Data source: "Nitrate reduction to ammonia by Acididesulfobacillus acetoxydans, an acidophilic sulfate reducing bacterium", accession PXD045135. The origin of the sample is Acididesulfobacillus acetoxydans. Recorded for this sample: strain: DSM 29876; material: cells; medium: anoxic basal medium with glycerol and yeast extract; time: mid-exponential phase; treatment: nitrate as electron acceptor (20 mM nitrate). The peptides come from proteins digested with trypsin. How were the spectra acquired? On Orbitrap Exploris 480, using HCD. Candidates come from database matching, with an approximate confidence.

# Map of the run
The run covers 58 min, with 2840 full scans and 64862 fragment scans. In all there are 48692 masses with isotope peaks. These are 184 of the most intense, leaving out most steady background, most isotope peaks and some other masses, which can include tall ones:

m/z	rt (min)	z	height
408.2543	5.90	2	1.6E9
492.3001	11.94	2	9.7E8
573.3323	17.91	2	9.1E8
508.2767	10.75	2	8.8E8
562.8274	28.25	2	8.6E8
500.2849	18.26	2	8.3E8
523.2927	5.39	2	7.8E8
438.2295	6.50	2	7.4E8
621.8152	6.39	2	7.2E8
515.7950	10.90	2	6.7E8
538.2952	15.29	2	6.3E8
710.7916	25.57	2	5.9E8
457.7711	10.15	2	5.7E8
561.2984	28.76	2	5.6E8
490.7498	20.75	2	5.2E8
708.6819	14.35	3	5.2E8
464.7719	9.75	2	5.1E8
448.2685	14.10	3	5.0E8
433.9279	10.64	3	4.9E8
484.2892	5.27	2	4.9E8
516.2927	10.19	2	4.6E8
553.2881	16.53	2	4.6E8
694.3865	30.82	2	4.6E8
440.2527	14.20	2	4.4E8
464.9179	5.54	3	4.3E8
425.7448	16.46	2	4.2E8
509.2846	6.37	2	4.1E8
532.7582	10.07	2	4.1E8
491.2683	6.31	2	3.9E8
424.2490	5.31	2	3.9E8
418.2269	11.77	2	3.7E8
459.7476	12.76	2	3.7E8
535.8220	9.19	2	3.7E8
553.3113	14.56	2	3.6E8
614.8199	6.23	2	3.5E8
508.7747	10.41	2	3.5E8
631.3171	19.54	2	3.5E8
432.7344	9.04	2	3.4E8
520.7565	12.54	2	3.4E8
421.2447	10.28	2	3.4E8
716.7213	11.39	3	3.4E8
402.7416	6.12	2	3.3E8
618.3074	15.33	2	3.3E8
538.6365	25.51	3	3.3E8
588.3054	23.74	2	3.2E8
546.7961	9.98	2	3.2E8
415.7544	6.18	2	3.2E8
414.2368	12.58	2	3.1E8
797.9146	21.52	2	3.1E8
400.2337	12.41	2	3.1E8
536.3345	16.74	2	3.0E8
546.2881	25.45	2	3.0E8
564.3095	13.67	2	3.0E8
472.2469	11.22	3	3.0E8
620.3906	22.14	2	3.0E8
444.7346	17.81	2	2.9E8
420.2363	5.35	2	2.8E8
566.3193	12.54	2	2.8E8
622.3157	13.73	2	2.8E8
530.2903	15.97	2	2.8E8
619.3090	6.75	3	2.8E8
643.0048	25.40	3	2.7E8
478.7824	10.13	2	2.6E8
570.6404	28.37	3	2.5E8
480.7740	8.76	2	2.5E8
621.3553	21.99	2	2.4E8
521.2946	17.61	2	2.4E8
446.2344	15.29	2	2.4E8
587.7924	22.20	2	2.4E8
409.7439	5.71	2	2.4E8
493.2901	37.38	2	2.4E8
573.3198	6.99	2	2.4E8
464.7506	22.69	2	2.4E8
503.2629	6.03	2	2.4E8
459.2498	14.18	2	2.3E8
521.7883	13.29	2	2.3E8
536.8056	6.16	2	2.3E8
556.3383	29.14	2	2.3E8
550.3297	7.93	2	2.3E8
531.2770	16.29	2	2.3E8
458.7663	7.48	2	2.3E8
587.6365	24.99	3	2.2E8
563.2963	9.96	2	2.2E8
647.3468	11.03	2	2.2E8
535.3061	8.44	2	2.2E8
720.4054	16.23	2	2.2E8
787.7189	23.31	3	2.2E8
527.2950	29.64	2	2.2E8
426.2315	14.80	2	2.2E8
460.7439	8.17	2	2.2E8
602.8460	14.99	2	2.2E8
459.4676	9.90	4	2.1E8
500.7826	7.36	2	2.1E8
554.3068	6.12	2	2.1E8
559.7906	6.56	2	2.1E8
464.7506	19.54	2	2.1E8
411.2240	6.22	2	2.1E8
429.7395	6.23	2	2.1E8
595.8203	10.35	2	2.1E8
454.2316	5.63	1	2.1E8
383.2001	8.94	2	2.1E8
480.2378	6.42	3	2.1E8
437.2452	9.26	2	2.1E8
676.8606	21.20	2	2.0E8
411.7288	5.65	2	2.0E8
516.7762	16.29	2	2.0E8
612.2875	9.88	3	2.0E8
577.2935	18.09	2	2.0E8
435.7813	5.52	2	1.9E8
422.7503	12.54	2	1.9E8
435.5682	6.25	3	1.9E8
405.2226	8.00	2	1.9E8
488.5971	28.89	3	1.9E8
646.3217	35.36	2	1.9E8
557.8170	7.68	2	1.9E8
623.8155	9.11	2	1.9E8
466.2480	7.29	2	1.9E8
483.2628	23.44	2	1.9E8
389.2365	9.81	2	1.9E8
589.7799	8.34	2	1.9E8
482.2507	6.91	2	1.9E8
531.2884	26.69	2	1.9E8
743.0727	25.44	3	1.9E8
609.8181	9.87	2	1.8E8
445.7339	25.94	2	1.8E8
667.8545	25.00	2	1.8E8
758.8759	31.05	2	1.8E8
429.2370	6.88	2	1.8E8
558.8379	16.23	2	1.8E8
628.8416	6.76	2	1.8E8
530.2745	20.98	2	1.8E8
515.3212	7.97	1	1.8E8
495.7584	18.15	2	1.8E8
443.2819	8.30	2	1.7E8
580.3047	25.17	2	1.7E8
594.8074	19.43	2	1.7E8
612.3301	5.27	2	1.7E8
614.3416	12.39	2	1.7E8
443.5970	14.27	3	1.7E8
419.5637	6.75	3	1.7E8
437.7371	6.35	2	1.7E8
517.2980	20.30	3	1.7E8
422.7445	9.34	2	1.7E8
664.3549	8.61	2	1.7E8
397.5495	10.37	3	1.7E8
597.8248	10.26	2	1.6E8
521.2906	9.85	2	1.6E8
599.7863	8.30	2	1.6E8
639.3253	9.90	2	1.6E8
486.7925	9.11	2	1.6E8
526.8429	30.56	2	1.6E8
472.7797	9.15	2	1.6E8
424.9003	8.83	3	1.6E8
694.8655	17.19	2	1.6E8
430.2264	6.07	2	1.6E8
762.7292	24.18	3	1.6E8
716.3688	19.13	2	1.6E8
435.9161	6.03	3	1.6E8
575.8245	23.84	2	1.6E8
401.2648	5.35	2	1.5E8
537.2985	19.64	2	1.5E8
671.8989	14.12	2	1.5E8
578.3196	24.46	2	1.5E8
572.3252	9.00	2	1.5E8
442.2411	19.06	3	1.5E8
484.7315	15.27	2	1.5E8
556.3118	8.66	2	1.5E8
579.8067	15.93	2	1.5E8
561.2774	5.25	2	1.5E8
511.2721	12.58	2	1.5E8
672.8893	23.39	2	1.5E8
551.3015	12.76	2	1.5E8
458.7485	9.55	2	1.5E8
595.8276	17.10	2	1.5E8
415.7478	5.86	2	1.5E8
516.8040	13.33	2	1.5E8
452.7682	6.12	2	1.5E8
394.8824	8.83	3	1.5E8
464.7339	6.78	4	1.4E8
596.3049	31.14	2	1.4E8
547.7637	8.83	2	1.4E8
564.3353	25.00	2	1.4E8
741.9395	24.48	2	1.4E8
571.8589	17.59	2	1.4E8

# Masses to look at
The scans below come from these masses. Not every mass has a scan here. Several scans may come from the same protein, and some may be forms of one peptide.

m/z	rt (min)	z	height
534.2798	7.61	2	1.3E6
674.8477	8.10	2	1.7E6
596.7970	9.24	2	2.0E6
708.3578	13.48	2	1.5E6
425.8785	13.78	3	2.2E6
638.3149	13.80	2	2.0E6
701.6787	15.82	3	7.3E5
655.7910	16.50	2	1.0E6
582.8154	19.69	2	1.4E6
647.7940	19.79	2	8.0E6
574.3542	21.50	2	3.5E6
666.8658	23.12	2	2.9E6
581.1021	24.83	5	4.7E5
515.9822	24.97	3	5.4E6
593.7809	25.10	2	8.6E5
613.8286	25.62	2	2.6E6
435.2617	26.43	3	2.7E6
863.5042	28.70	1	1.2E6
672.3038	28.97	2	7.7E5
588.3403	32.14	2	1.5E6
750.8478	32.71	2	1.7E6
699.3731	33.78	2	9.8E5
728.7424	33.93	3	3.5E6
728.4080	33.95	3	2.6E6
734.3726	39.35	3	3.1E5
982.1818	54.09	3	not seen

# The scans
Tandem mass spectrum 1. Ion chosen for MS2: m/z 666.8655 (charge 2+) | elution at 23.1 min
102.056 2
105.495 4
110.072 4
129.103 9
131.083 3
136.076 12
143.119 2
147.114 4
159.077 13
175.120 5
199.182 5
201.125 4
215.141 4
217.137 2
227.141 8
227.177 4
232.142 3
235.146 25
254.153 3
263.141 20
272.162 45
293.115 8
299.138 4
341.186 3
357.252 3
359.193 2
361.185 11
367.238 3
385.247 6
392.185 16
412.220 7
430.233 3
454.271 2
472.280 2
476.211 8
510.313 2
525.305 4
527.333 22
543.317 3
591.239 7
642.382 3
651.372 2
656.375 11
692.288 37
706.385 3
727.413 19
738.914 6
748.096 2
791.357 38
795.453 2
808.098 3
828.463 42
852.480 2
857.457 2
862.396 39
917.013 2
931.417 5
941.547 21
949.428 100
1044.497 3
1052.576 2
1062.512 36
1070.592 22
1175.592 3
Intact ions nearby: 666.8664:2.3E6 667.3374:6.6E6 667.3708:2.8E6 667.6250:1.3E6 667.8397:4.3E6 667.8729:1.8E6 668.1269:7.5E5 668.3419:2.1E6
Suggested sequence: VYEITAEPALAR
Chance of being right: 0.99
Source protein: Riboflavin synthase (DEACI_2502, A0A8S0VXE9)
Fragment assignments:
102.056 → imm. E
136.076 → imm. Y
175.120 → y1+
235.146 → a2+
263.141 → b2+
392.185 → b3+
527.333 → y5+
656.375 → y6+
727.413 → y7+
828.463 → y8+
941.547 → y9+
1052.576 → y10-H2O+
1070.592 → y10+
Another precursor seems to contribute: SALLSAVTDDEGR [z=2] - b2+ 159.077, y2+ 232.142, b3+ 272.162, y3+ 361.185, b4+ 385.247, b5+ 472.280, y4+ 476.211, b6+ 543.317, y5+ 591.239, b7+ 642.382, y6+ 692.288, y7+ 791.357, y8+ 862.396, y9+ 949.428, y10+ 1062.512, y11+ 1175.592

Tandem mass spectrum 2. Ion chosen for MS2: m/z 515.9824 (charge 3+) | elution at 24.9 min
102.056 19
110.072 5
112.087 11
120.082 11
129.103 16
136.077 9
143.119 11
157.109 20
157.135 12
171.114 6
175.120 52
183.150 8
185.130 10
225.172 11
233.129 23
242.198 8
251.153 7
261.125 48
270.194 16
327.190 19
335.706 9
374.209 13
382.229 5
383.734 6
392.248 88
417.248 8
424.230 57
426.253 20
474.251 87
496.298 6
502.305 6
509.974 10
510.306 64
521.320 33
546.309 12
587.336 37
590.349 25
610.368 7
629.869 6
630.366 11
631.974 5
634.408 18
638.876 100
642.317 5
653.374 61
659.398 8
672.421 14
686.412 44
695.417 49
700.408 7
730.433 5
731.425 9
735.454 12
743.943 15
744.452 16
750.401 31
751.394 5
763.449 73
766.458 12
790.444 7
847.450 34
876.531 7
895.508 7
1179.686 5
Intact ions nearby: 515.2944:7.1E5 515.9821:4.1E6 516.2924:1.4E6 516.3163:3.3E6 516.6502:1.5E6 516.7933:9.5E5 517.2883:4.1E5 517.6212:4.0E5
Suggested sequence: RLPPGLELPRLER
Chance of being right: 0.99
Source protein: NH(3)-dependent NAD(+) synthetase (nadE, A0A8S0XAR9)
Fragment assignments:
102.056 → imm. E
112.087 → imm. R-NH3
143.119 → internal GL-CO
157.109 → y1-H2O+
171.114 → internal GL
175.120 → y1+
242.198 → a2+
270.194 → b2+
327.190 → y5-NH3++
335.706 → y5++
382.229 → b7++
383.734 → y6-NH3++
392.248 → y6++
417.248 → y3+
426.253 → y11+++
509.974 → precursor-H2O+++
510.306 → precursor-NH3+++
521.320 → b5+
590.349 → y10++
629.869 → y11-H2O++
630.366 → y11-NH3++
634.408 → b6+
638.876 → y11++
653.374 → y5-NH3+
686.412 → b12++
695.417 → y12++
735.454 → a7+
763.449 → b7+
766.458 → y6-NH3+
876.531 → b8+
895.508 → y7-NH3+
1179.686 → y10+

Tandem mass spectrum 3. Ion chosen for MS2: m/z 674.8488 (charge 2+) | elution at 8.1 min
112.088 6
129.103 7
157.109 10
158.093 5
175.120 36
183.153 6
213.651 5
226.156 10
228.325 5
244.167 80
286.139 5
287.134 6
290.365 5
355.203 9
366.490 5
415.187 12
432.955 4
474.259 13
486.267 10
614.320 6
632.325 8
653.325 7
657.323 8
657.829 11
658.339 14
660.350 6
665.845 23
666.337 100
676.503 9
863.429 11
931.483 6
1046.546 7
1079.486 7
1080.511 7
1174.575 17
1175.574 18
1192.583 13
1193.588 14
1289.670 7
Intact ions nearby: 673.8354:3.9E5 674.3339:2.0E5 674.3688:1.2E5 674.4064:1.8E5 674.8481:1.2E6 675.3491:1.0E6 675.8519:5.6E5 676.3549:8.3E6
Suggested sequence: RLSELSSGTNER
Chance of being right: 0.90
Source protein: DNA repair protein RadA (DEACI_0693, A0A8S0WLK2)
Fragment assignments:
112.088 → imm. R-NH3
157.109 → y1-H2O+
158.093 → y1-NH3+
175.120 → y1+
287.134 → y2-NH3+
486.267 → b4+
665.845 → precursor-H2O++
666.337 → precursor-NH3++
863.429 → y8+
931.483 → b9+
1079.486 → y10+
1174.575 → b11+
1175.574 → y11-NH3+
1192.583 → y11+
1193.588 → y11+ isotope

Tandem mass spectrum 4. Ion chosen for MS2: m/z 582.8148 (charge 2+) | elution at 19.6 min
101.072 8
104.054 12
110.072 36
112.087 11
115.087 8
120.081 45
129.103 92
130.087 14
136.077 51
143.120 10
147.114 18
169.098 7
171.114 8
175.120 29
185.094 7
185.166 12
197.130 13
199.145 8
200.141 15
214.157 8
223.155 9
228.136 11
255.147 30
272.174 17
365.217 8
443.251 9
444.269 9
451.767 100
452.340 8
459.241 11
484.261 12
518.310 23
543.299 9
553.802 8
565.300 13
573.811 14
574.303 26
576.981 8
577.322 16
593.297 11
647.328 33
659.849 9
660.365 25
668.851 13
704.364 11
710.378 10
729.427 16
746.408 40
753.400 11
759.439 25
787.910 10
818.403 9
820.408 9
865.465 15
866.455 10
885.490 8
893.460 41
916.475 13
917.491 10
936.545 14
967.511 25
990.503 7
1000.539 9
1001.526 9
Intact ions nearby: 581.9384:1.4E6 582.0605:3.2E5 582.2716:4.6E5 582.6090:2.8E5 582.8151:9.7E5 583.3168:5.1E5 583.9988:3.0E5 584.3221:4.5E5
Suggested sequence: FDRVEVFPR
Chance of being right: 0.70
Source protein: DNA repair protein RadA (DEACI_0693, A0A8S0WLK2), if the peptide is right
Fragment assignments:
112.087 → imm. R-NH3
120.081 → imm. F
175.120 → y1+
255.147 → y2-NH3+
272.174 → y2+
443.251 → y7-NH3++
451.767 → y7++
518.310 → y4+
573.811 → precursor-H2O++
574.303 → precursor-NH3++
647.328 → b5+
865.465 → a7+
885.490 → y7-NH3+
893.460 → b7+
990.503 → b8+
1000.539 → y8-NH3+

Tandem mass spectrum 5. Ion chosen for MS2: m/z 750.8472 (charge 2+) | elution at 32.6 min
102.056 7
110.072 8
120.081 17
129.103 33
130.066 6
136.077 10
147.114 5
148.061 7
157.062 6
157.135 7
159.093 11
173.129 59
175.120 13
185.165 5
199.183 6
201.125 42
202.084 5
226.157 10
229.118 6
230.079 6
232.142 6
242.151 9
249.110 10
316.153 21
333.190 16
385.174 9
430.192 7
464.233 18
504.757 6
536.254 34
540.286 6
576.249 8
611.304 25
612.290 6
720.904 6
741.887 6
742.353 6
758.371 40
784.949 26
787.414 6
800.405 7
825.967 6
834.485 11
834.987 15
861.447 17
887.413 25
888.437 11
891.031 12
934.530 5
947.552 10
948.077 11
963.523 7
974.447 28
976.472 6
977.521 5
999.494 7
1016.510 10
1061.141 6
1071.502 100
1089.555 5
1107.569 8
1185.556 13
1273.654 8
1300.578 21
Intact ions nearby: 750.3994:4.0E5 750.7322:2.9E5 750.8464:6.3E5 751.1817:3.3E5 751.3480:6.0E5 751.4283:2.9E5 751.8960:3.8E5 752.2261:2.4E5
Suggested sequence: SLDNPSEFFMTGR
Chance of being right: 0.99
Source protein: DNA repair protein RadA (DEACI_0693, A0A8S0WLK2)
Fragment assignments:
102.056 → imm. E
120.081 → imm. F
173.129 → a2+
175.120 → y1+
201.125 → b2+
202.084 → internal DN-CO
229.118 → internal LD
230.079 → internal DN
232.142 → y2+
316.153 → b3+
333.190 → y3+
430.192 → b4+
464.233 → y4+
536.254 → y9++
611.304 → y5+
758.371 → y6+
887.413 → y7+
974.447 → y8+
1071.502 → y9+
1185.556 → y10+
1300.578 → y11+

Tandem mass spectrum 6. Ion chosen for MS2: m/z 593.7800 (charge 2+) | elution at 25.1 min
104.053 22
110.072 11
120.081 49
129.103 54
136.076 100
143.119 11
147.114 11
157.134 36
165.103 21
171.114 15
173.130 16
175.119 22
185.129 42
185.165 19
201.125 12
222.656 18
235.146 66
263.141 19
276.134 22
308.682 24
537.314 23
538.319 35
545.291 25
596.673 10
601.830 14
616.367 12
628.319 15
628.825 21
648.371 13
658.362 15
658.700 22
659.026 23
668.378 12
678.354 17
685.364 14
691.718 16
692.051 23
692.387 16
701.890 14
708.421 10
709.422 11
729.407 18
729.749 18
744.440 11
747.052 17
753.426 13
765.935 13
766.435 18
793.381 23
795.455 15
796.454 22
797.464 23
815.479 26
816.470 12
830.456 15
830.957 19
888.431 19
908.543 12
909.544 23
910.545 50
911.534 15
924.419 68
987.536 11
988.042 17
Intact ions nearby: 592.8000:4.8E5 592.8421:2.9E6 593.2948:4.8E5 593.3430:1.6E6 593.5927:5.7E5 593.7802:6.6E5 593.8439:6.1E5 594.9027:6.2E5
Suggested sequence: YVMDMTGLEK
Chance of being right: 0.90
Source protein: cysteine-S-conjugate beta-lyase (DEACI_1567, A0A8S0WG61)
Fragment assignments:
104.053 → imm. M
129.103 → y1-H2O+
136.076 → imm. Y
147.114 → y1+
235.146 → a2+
263.141 → b2+
678.354 → y6+
793.381 → y7+
924.419 → y8+

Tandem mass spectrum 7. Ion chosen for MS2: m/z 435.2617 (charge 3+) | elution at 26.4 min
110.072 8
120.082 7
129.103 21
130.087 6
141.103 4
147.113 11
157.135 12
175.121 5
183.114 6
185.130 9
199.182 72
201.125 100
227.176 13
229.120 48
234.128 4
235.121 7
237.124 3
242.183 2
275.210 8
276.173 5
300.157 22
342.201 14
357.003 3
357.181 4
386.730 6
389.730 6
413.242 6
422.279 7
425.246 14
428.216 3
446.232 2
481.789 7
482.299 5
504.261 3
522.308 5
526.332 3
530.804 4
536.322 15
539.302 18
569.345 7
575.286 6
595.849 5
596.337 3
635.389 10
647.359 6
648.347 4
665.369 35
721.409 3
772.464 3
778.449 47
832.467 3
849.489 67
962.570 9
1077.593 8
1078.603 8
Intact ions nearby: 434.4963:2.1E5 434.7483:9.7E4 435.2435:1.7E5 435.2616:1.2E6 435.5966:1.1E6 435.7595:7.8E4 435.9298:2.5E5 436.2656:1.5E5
Suggested sequence: LIDLALENFKK
Chance of being right: 0.99
Source protein: Carbon monoxide dehydrogenase (DEACI_0147, A0A8S0WVD8)
Fragment assignments:
120.082 → imm. F
129.103 → y1-H2O+
130.087 → y1-NH3+
147.113 → y1+
157.135 → internal LA-CO
185.130 → internal LA
199.182 → a2+
201.125 → internal ID-CO
227.176 → b2+
229.120 → internal ID
275.210 → y2+
276.173 → internal FK
300.157 → internal DLA
342.201 → b3+
357.181 → internal LEN
389.730 → y6++
413.242 → internal IDLA
422.279 → y3+
425.246 → y7++
428.216 → internal ALEN
481.789 → y8++
526.332 → b5+
536.322 → y4+
539.302 → y9++
595.849 → y10++
647.359 → y5-H2O+
648.347 → y5-NH3+
665.369 → y5+
778.449 → y6+
832.467 → y7-NH3+
849.489 → y7+
962.570 → y8+
1077.593 → y9+
1078.603 → y9+ isotope

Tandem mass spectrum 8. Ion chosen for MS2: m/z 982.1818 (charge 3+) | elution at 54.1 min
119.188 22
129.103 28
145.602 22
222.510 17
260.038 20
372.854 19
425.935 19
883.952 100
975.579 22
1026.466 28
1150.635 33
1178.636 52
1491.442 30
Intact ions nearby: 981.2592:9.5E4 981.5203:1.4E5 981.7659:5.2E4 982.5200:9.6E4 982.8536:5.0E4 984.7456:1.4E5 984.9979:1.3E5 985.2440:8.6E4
Suggested sequence: no reliable match

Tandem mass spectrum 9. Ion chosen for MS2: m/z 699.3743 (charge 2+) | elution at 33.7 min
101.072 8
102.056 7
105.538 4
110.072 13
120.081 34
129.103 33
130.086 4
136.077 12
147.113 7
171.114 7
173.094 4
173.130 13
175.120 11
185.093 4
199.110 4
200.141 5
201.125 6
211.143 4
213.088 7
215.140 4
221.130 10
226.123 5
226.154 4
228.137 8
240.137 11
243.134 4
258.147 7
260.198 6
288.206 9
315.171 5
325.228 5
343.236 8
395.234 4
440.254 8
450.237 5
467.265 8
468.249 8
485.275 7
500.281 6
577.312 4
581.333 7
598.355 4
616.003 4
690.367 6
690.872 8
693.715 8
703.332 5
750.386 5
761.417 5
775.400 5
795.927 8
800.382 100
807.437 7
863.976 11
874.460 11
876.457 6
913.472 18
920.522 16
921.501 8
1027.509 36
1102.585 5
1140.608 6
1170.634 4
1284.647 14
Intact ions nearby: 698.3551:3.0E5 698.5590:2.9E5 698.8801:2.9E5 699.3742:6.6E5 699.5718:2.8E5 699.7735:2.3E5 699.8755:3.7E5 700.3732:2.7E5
Suggested sequence: IGSINLPMSFYR
Chance of being right: 0.99
Source protein: tRNA 2-selenouridine synthase (DEACI_0381, A0A8S0XCI9)
Fragment assignments:
120.081 → imm. F
136.077 → imm. Y
171.114 → b2+
173.130 → internal SI-CO
175.120 → y1+
200.141 → internal IN-CO
201.125 → internal SI
228.137 → internal IN
240.137 → b3-H2O+
258.147 → b3+
315.171 → internal SIN
467.265 → b5-H2O+
468.249 → b5-NH3+
485.275 → b5+
581.333 → b6-NH3+
598.355 → b6+
690.367 → precursor-H2O++
690.872 → precursor-H2O++ isotope
703.332 → y5+
800.382 → y6+
1027.509 → y8+
1284.647 → y11+

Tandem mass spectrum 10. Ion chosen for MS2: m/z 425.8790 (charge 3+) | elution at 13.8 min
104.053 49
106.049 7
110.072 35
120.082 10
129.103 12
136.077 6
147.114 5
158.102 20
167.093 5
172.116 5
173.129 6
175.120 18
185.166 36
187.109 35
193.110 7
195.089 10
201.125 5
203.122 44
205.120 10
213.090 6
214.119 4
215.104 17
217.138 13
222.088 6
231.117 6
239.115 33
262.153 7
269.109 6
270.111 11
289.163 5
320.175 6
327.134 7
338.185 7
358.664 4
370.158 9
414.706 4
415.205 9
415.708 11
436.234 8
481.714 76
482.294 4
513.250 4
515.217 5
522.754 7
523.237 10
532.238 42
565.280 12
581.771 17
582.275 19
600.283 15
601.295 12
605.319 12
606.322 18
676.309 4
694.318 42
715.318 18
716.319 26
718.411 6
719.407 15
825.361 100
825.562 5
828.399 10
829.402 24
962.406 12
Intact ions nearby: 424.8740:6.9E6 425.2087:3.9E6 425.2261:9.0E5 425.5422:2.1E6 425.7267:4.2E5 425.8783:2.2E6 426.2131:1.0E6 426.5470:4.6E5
Suggested sequence: IVTHMEEFNR
Chance of being right: 0.99
Source protein: DNA repair protein RadA (DEACI_0693, A0A8S0WLK2)
Fragment assignments:
104.053 → imm. M
110.072 → imm. H
120.082 → imm. F
173.129 → internal VT-CO
175.120 → y1+
185.166 → a2+
201.125 → internal VT
239.115 → internal TH
269.109 → internal HM
289.163 → y2+
320.175 → internal VTH-H2O
338.185 → internal VTH
370.158 → internal THM
436.234 → y3+
481.714 → y7++
523.237 → y8-H2O++
532.238 → y8++
565.280 → y4+
581.771 → y9++
582.275 → y9++ isotope
676.309 → y5-H2O+
694.318 → y5+
825.361 → y6+

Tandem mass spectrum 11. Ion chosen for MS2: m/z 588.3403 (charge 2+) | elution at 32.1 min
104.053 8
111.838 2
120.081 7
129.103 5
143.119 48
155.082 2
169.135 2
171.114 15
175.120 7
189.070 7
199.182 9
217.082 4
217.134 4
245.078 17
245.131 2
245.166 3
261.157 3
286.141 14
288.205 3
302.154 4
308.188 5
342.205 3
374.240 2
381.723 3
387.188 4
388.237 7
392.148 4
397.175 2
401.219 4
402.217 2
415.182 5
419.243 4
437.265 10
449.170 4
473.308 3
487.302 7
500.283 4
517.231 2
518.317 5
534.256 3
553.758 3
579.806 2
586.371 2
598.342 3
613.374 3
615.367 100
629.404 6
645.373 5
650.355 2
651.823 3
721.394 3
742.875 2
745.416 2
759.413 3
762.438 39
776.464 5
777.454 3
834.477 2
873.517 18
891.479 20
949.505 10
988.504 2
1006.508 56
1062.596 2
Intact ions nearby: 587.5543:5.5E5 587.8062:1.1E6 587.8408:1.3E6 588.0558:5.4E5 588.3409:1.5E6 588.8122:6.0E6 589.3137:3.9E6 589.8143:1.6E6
Suggested sequence: MGIPFGVVINK at M+1
Chance of being right: 0.90
Fragment assignments:
104.053 → imm. M
120.081 → imm. F
129.103 → y1-H2O+
189.070 → b2+
261.157 → y2+
302.154 → b3+
374.240 → y3+
437.265 → y8++
473.308 → y4+
629.404 → y6+
776.464 → y7+
873.517 → y8+
Another precursor seems to contribute: GIDEFPVMLR [z=2] - b2+ 171.114, y1+ 175.120, b3+ 286.141, y2+ 288.205, b4+ 415.182, y3+ 419.243, y4+ 518.317, y5+ 615.367, y6+ 762.438, y7+ 891.479, y8+ 1006.508

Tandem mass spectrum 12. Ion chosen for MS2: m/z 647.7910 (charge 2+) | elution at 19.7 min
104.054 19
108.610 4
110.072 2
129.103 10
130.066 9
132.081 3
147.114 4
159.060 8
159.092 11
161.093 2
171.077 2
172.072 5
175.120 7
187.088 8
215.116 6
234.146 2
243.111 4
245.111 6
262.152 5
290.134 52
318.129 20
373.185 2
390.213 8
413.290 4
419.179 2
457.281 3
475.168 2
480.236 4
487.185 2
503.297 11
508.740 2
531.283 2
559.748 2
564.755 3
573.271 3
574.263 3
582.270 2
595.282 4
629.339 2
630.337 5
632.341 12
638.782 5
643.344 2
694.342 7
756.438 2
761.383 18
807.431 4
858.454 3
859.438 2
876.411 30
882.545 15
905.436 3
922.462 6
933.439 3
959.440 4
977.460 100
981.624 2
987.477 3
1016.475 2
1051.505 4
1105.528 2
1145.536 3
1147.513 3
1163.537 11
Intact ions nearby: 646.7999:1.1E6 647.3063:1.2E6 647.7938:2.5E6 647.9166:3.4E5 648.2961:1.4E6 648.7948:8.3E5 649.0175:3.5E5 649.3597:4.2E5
Suggested sequence: MWTDEEIQSR
Chance of being right: 0.99
Source protein: NH(3)-dependent NAD(+) synthetase (nadE, A0A8S0XAR9)
Fragment assignments:
104.054 → imm. M
159.092 → imm. W
175.120 → y1+
262.152 → y2+
290.134 → a2+
318.129 → b2+
373.185 → y3-NH3+
390.213 → y3+
419.179 → b3+
475.168 → internal TDEE
503.297 → y4+
573.271 → y9-H2O++
582.270 → y9++
632.341 → y5+
761.383 → y6+
876.411 → y7+
959.440 → y8-H2O+
977.460 → y8+
1145.536 → y9-H2O+
1163.537 → y9+
Another precursor seems to contribute: GGGAEDIVDM[Oxidation]VSK [z=2] - y1+ 147.114, b3+ 172.072, y2+ 234.146, b4+ 243.111, b6+ 487.185, y5+ 595.282, y7+ 807.431, y8+ 922.462, y9+ 1051.505

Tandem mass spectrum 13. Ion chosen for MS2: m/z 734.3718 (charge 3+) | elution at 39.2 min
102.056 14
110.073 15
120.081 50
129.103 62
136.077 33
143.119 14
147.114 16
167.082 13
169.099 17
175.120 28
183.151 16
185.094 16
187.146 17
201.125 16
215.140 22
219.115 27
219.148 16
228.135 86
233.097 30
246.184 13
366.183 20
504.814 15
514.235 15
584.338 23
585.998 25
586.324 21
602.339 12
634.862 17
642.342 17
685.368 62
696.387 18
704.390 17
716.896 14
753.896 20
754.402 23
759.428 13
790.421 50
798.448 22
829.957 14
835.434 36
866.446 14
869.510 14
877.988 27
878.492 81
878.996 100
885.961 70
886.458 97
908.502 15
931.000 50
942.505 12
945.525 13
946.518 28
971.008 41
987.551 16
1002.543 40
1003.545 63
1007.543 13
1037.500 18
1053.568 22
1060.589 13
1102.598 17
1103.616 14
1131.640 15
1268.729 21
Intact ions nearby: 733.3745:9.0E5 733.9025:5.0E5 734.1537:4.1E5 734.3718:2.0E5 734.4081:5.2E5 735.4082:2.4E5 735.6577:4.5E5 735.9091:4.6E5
Suggested sequence: EMGLTYDELDRYLLGGEVK
Chance of being right: 0.99
Source protein: NH(3)-dependent NAD(+) synthetase (nadE, A0A8S0XAR9)
Fragment assignments:
102.056 → a1+
129.103 → y1-H2O+
136.077 → imm. Y
147.114 → y1+
228.135 → internal LGG
233.097 → a2+
246.184 → y2+
514.235 → b5-H2O+
584.338 → y6-H2O+
696.387 → y12++
753.896 → y13++
754.402 → y13++ isotope
835.434 → y14++
878.492 → y8+
885.961 → y15++
886.458 → y15++ isotope
942.505 → y16++
971.008 → y17++
1131.640 → y10-H2O+
Another precursor seems to contribute: FAFVGFLPAAAAER [z=2] - y1+ 175.120, b2+ 219.115, b3+ 366.183, y7+ 685.368, y9+ 945.525, y10+ 1002.543

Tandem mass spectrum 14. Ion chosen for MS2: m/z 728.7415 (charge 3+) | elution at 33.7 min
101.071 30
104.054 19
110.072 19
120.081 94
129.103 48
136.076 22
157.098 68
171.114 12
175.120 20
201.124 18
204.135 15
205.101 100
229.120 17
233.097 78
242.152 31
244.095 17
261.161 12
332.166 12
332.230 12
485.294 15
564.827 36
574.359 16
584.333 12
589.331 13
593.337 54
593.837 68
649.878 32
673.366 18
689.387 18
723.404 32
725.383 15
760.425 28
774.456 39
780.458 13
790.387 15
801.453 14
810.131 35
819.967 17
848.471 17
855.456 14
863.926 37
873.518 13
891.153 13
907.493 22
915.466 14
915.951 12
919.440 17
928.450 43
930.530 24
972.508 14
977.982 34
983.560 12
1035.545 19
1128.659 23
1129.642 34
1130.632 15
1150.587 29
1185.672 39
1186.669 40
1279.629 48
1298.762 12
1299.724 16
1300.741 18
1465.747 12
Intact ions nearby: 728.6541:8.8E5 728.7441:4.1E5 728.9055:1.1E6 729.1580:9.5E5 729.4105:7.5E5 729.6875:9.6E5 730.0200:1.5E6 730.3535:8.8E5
Suggested sequence: TFNLAGLQTSNLIIPDPGRR at M+1
Chance of being right: 0.35
Source protein: cysteine-S-conjugate beta-lyase (DEACI_1567, A0A8S0WG61), if the peptide is right
Fragment assignments:
101.071 → imm. Q
120.081 → imm. F
175.120 → y1+
485.294 → y4+
725.383 → y13-NH3++

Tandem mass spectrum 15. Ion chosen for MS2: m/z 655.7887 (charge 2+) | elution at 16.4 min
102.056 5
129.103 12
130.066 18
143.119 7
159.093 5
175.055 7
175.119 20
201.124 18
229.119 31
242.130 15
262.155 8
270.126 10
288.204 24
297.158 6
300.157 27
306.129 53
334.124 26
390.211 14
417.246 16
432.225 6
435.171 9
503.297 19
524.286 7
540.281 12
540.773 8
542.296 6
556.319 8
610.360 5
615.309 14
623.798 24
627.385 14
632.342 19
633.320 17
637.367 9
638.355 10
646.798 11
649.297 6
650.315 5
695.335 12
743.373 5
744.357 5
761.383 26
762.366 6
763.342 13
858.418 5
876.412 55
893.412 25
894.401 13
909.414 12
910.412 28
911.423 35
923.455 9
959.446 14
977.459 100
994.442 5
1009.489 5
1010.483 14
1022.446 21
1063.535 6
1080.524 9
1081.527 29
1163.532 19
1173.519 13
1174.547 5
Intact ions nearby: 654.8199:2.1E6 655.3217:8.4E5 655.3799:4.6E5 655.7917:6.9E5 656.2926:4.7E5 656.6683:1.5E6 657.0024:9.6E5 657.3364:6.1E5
Relative to scan 12, the neutral mass is about 16.00 Da heavier. Recurring here: that scan's y2+, y3+, y4+, y5+, y6+, y7+, y8+ and y9+. Shifted by that mass: that scan's b2+ to 334.124, b3+ to 435.171.
Suggested sequence: M[Oxidation]WTDEEIQSR
Chance of being right: 0.99
Source protein: NH(3)-dependent NAD(+) synthetase (nadE, A0A8S0XAR9)
Fragment assignments:
102.056 → imm. E
159.093 → imm. W
175.119 → y1+
262.155 → y2+
270.126 → b2-CH4SO+
306.129 → a2+
334.124 → b2+
390.211 → y3+
435.171 → b3+
503.297 → y4+
615.309 → y5-NH3+
632.342 → y5+
743.373 → y6-H2O+
744.357 → y6-NH3+
761.383 → y6+
876.412 → y7+
959.446 → y8-H2O+
977.459 → y8+
1163.532 → y9+

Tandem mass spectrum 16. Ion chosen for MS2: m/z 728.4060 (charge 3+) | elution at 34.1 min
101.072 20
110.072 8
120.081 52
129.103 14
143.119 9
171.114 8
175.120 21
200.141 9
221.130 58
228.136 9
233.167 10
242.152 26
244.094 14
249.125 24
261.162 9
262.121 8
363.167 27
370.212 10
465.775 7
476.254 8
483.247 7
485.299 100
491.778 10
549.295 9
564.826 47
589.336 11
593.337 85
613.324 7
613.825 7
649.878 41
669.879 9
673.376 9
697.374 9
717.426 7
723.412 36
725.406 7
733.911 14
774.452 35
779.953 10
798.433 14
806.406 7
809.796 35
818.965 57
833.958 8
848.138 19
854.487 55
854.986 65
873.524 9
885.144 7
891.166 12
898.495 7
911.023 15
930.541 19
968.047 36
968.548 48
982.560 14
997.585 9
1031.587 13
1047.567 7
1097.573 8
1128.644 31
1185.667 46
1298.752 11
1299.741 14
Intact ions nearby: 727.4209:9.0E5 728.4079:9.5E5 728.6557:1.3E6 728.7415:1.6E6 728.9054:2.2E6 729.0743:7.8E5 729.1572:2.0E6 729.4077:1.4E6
Suggested sequence: TFNLAGLQTSNLIIPDPGRR
Chance of being right: 0.90
Source protein: cysteine-S-conjugate beta-lyase (DEACI_1567, A0A8S0WG61)
Fragment assignments:
101.072 → imm. Q
120.081 → imm. F
175.120 → y1+
221.130 → a2+
242.152 → internal LAG
249.125 → b2+
363.167 → b3+
370.212 → internal AGLQ
476.254 → b4+
485.299 → y4+
669.879 → y12++
697.374 → y6+
725.406 → y13-NH3++
733.911 → y13++
818.965 → y15++
854.487 → y16++
854.986 → y16++ isotope
911.023 → y17++
968.047 → y18++
968.548 → y18++ isotope

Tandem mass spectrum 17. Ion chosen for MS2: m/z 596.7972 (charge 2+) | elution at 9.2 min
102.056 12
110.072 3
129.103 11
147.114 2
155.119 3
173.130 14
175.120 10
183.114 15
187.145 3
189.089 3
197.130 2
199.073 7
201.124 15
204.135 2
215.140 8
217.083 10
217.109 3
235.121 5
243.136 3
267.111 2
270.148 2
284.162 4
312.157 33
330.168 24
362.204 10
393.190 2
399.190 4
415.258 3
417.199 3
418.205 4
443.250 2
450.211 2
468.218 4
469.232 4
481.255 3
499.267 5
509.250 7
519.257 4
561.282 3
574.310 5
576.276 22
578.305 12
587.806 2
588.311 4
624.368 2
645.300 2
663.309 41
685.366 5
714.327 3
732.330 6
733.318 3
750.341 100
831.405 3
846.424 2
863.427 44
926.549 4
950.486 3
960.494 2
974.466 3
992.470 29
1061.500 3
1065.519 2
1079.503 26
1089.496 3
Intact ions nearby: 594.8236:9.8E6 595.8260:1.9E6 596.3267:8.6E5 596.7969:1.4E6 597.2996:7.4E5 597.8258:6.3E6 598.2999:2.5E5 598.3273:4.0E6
Relative to scan 3, the neutral mass is about 156.10 Da lighter. Recurring here: scan 3's y1+, y8+ and y10+. Moved by the same mass: that scan's b4+ to 330.168 (b3+ here).
Suggested sequence: LSELSSGTNER
Chance of being right: 0.99
Source protein: DNA repair protein RadA (DEACI_0693, A0A8S0WLK2)
Fragment assignments:
102.056 → imm. E
173.130 → a2+
175.120 → y1+
183.114 → b2-H2O+
189.089 → internal SE-CO
199.073 → internal SE-H2O
201.124 → b2+
215.140 → internal EL-CO
217.083 → internal SE
243.136 → internal EL
312.157 → b3-H2O+
330.168 → b3+
415.258 → a4+
417.199 → internal SELS
418.205 → y3+
443.250 → b4+
519.257 → y4+
576.276 → y5+
645.300 → y6-H2O+
663.309 → y6+
732.330 → y7-H2O+
733.318 → y7-NH3+
750.341 → y7+
863.427 → y8+
974.466 → y9-H2O+
992.470 → y9+
1061.500 → y10-H2O+
1079.503 → y10+

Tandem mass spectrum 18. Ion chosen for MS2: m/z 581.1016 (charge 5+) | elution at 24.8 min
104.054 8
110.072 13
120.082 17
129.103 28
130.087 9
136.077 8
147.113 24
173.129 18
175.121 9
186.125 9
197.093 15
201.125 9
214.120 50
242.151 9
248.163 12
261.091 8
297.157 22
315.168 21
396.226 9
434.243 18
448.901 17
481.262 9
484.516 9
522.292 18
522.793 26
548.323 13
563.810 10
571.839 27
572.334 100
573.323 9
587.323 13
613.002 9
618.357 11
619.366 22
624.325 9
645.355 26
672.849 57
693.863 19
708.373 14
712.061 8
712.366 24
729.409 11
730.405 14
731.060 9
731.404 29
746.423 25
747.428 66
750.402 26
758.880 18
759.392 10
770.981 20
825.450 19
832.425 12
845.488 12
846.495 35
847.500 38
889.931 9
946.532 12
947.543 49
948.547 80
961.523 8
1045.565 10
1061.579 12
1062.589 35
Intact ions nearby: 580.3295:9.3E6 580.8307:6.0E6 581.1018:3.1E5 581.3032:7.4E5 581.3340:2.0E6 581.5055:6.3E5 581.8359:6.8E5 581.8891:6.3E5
Suggested sequence: DGKPVGSALIGQDFTAPGYFHGRPSAAGK
Chance of being right: 0.90
Source protein: Potassium-transporting ATPase KdpC subunit (kdpC, A0A8S0VXW0)
Fragment assignments:
110.072 → imm. H
120.082 → imm. F
129.103 → y1-H2O+
130.087 → y1-NH3+
136.077 → imm. Y
147.113 → y1+
186.125 → y2-H2O+
448.901 → y13+++
624.325 → y12++
672.849 → y13++
708.373 → y14++
712.366 → b8+
825.450 → b9+
832.425 → y16++
889.931 → y17++
Another precursor seems to contribute: VNTVQALWTK [z=2] - b2+ 214.120, y2+ 248.163, b3+ 315.168, y3+ 434.243, y6+ 746.423, y7+ 845.488

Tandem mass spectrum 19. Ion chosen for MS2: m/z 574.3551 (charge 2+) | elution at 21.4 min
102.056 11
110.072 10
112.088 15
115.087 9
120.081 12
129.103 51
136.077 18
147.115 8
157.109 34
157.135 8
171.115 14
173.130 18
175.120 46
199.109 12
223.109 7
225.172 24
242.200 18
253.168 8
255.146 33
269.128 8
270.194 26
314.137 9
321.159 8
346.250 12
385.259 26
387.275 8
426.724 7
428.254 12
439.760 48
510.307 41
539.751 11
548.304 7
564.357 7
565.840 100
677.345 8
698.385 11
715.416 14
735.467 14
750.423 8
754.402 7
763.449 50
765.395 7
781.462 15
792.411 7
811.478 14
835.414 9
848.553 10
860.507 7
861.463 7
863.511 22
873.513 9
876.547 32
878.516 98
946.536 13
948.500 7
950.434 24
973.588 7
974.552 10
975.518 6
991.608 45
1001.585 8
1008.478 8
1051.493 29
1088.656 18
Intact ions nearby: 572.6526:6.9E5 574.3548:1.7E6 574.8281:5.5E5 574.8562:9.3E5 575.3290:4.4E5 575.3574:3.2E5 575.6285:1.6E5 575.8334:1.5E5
Compared with scan 2, this peptide measures about 398.23 Da lighter. The peaks in common include that scan's b2+, b7+, b8+ and y1+. Moved by the same mass, divided by the ion's charge: scan 2's y10+ to 781.462 (y7+ here), y11++ to 439.760 (y8++ here).
Suggested sequence: RLPPGLELPR
Chance of being right: 0.99
Source protein: NH(3)-dependent NAD(+) synthetase (nadE, A0A8S0XAR9)
Fragment assignments:
102.056 → imm. E
112.088 → imm. R-NH3
157.109 → y1-H2O+
171.115 → internal GL
175.120 → y1+
242.200 → a2+
253.168 → b2-NH3+
255.146 → y2-NH3+
270.194 → b2+
385.259 → y3+
439.760 → y8++
565.840 → precursor-NH3++
763.449 → b7+
781.462 → y7+
860.507 → y8-H2O+
876.547 → b8+
878.516 → y8+
973.588 → b9+
991.608 → y9+
Another precursor seems to contribute: ERLGELIYR [z=2] - y4+ 564.357, b6+ 698.385, y6+ 750.423, b7+ 811.478

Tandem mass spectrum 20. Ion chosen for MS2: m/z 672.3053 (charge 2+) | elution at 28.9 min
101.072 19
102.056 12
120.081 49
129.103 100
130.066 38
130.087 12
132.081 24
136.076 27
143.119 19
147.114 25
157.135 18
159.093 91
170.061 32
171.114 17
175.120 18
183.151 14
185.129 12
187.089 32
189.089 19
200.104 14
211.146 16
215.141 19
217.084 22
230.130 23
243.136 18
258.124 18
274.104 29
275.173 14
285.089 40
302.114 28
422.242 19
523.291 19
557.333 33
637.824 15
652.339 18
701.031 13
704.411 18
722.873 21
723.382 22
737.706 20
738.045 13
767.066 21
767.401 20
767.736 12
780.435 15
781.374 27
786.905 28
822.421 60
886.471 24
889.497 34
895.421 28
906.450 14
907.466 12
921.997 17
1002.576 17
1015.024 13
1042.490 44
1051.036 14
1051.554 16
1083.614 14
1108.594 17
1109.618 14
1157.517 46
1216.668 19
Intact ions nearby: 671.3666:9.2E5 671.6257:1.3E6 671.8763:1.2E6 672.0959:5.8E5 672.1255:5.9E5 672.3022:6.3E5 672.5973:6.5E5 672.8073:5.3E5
Suggested sequence: WDFNEETFGAK
Chance of being right: 0.99
Source protein: cysteine-S-conjugate beta-lyase (DEACI_1567, A0A8S0WG61)
Fragment assignments:
102.056 → imm. E
120.081 → imm. F
129.103 → y1-H2O+
130.087 → y1-NH3+
147.114 → y1+
159.093 → imm. W
275.173 → y3+
302.114 → b2+
422.242 → y4+
523.291 → y5+
652.339 → y6+
781.374 → y7+
895.421 → y8+
1042.490 → y9+
1157.517 → y10+

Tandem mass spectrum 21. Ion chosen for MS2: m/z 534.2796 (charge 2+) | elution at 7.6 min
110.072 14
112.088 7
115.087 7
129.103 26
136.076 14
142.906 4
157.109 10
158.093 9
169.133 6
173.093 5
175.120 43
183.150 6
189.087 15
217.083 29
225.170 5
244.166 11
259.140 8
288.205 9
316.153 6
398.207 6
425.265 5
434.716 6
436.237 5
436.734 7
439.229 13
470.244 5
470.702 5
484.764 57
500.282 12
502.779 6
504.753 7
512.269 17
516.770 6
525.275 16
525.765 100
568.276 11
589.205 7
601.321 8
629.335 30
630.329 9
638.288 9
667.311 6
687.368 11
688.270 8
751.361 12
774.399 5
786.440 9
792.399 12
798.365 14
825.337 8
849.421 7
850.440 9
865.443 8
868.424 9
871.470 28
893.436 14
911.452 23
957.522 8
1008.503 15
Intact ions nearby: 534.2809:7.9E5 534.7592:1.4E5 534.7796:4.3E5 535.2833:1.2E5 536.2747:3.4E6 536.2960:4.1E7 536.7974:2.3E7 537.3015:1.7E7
Suggested sequence: RLTEEYTR
Chance of being right: 0.99
Source protein: tRNA 2-selenouridine synthase (DEACI_0381, A0A8S0XCI9)
Fragment assignments:
112.088 → imm. R-NH3
136.076 → imm. Y
157.109 → y1-H2O+
158.093 → y1-NH3+
175.120 → y1+
259.140 → y2-NH3+
439.229 → y3+
500.282 → b4+
525.275 → precursor-H2O++
525.765 → precursor-NH3++
568.276 → y4+
629.335 → b5+
792.399 → b6+
798.365 → y6+
865.443 → a7+
893.436 → b7+
911.452 → y7+

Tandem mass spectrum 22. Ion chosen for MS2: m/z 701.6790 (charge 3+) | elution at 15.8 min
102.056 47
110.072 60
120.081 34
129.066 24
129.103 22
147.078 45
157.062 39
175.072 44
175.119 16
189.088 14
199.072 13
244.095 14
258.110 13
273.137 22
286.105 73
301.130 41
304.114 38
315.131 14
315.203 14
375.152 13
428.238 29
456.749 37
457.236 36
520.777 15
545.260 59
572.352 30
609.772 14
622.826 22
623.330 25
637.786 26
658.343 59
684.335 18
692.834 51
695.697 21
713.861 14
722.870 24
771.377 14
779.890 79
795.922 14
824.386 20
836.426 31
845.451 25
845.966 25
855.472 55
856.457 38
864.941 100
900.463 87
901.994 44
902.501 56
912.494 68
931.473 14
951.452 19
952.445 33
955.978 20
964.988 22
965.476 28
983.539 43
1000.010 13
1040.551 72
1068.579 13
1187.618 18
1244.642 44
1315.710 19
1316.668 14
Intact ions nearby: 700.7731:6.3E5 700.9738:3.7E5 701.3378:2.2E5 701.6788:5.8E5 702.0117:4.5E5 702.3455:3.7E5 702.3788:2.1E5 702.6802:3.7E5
Suggested sequence: SSEAGLNEAGFGAGPGETRPAK
Chance of being right: 0.99
Source protein: Riboflavin synthase (DEACI_2502, A0A8S0VXE9)
Fragment assignments:
102.056 → imm. E
120.081 → imm. F
129.066 → internal AG
129.103 → y1-H2O+
147.078 → a2+
157.062 → b2-H2O+
175.072 → b2+
244.095 → internal NE
258.110 → internal EAG
286.105 → b3-H2O+
304.114 → b3+
315.131 → internal NEA
315.203 → y3+
375.152 → b4+
428.238 → y8++
456.749 → y9++
520.777 → y11++
545.260 → b6+
572.352 → y5+
622.826 → y13++
623.330 → y13++ isotope
658.343 → y14++
713.861 → y15-H2O++
722.870 → y15++
771.377 → y16-NH3++
779.890 → y16++
836.426 → y17++
855.472 → y8+
864.941 → y18++
900.463 → y19++
912.494 → y9+
955.978 → y20-H2O++
964.988 → y20++
983.539 → y10+
1040.551 → y11+
1187.618 → y12+
1244.642 → y13+

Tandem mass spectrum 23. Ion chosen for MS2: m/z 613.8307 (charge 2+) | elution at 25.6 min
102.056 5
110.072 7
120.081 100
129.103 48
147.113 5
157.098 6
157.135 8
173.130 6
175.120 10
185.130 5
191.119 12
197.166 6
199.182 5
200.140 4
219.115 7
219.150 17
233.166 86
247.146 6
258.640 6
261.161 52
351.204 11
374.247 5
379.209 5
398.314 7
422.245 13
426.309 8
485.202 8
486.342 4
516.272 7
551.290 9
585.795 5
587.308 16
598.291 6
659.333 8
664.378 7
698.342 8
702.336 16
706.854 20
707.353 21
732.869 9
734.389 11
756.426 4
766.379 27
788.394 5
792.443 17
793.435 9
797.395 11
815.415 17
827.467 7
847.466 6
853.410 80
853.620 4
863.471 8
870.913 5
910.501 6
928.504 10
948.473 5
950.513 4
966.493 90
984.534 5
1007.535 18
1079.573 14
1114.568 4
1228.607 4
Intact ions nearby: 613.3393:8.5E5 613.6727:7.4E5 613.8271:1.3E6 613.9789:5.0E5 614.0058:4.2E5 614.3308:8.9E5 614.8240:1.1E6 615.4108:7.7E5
Suggested sequence: FLLSSQEAGFK
Chance of being right: 0.99
Source protein: Riboflavin synthase (DEACI_2502, A0A8S0VXE9)
Fragment assignments:
102.056 → imm. E
120.081 → imm. F
129.103 → y1-H2O+
147.113 → y1+
233.166 → a2+
261.161 → b2+
351.204 → y3+
374.247 → b3+
422.245 → y4+
551.290 → y5+
659.333 → b6-NH3+
766.379 → y7+
788.394 → b7-NH3+
853.410 → y8+
948.473 → y9-H2O+
966.493 → y9+
1079.573 → y10+

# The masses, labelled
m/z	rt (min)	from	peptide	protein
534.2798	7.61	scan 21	RLTEEYTR	tRNA 2-selenouridine synthase (A0A8S0XCI9)
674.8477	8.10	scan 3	RLSELSSGTNER	DNA repair protein RadA (A0A8S0WLK2)
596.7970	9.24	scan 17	LSELSSGTNER	DNA repair protein RadA (A0A8S0WLK2)
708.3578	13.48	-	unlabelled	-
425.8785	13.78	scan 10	IVTHMEEFNR	DNA repair protein RadA (A0A8S0WLK2)
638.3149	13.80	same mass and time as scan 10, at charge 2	IVTHMEEFNR	DNA repair protein RadA (A0A8S0WLK2)
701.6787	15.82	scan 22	SSEAGLNEAGFGAGPGETRPAK	Riboflavin synthase (A0A8S0VXE9)
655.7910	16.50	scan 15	M[Oxidation]WTDEEIQSR	nadE
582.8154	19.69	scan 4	FDRVEVFPR (uncertain)	DNA repair protein RadA (A0A8S0WLK2), if the peptide is right
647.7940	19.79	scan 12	MWTDEEIQSR	nadE
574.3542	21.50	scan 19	RLPPGLELPR	nadE
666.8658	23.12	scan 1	VYEITAEPALAR	Riboflavin synthase (A0A8S0VXE9)
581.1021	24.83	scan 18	DGKPVGSALIGQDFTAPGYFHGRPSAAGK	kdpC
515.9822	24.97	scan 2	RLPPGLELPRLER	nadE
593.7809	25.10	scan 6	YVMDMTGLEK	cysteine-S-conjugate beta-lyase (A0A8S0WG61)
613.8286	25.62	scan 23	FLLSSQEAGFK	Riboflavin synthase (A0A8S0VXE9)
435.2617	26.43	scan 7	LIDLALENFKK	Carbon monoxide dehydrogenase (A0A8S0WVD8)
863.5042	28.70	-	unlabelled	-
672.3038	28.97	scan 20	WDFNEETFGAK	cysteine-S-conjugate beta-lyase (A0A8S0WG61)
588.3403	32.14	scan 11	MGIPFGVVINK at M+1	-
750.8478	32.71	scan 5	SLDNPSEFFMTGR	DNA repair protein RadA (A0A8S0WLK2)
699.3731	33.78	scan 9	IGSINLPMSFYR	tRNA 2-selenouridine synthase (A0A8S0XCI9)
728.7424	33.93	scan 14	TFNLAGLQTSNLIIPDPGRR at M+1 (only a guess)	cysteine-S-conjugate beta-lyase (A0A8S0WG61), if the peptide is right
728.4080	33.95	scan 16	TFNLAGLQTSNLIIPDPGRR	cysteine-S-conjugate beta-lyase (A0A8S0WG61)
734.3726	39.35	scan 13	EMGLTYDELDRYLLGGEVK	nadE
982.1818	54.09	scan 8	unlabelled	-

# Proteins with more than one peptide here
- Scans 1, 22 and 23: 3 peptides of Riboflavin synthase (DEACI_2502, A0A8S0VXE9). These scans cover residues 119-130, 192-202 and 206-227 of its 240 residues.
- Scans 2, 12, 13, 15 and 19: 4 peptides of NH(3)-dependent NAD(+) synthetase (nadE, A0A8S0XAR9). These scans cover residues 1-10, 206-224 and 243-255 of its 257 residues.
- Scans 3, 5, 10 and 17: 4 peptides of DNA repair protein RadA (DEACI_0693, A0A8S0WLK2). These scans cover residues 175-196 and 394-406 of its 578 residues. Scan 4 may belong here too.
- Scans 6, 16 and 20: 3 peptides of cysteine-S-conjugate beta-lyase (DEACI_1567, A0A8S0WG61). These scans cover residues 19-29, 147-156 and 236-255 of its 397 residues. Scan 14 may belong here too.
- Scans 9 and 21: 2 peptides of tRNA 2-selenouridine synthase (DEACI_0381, A0A8S0XCI9). These scans cover residues 219-230 and 250-257 of its 352 residues.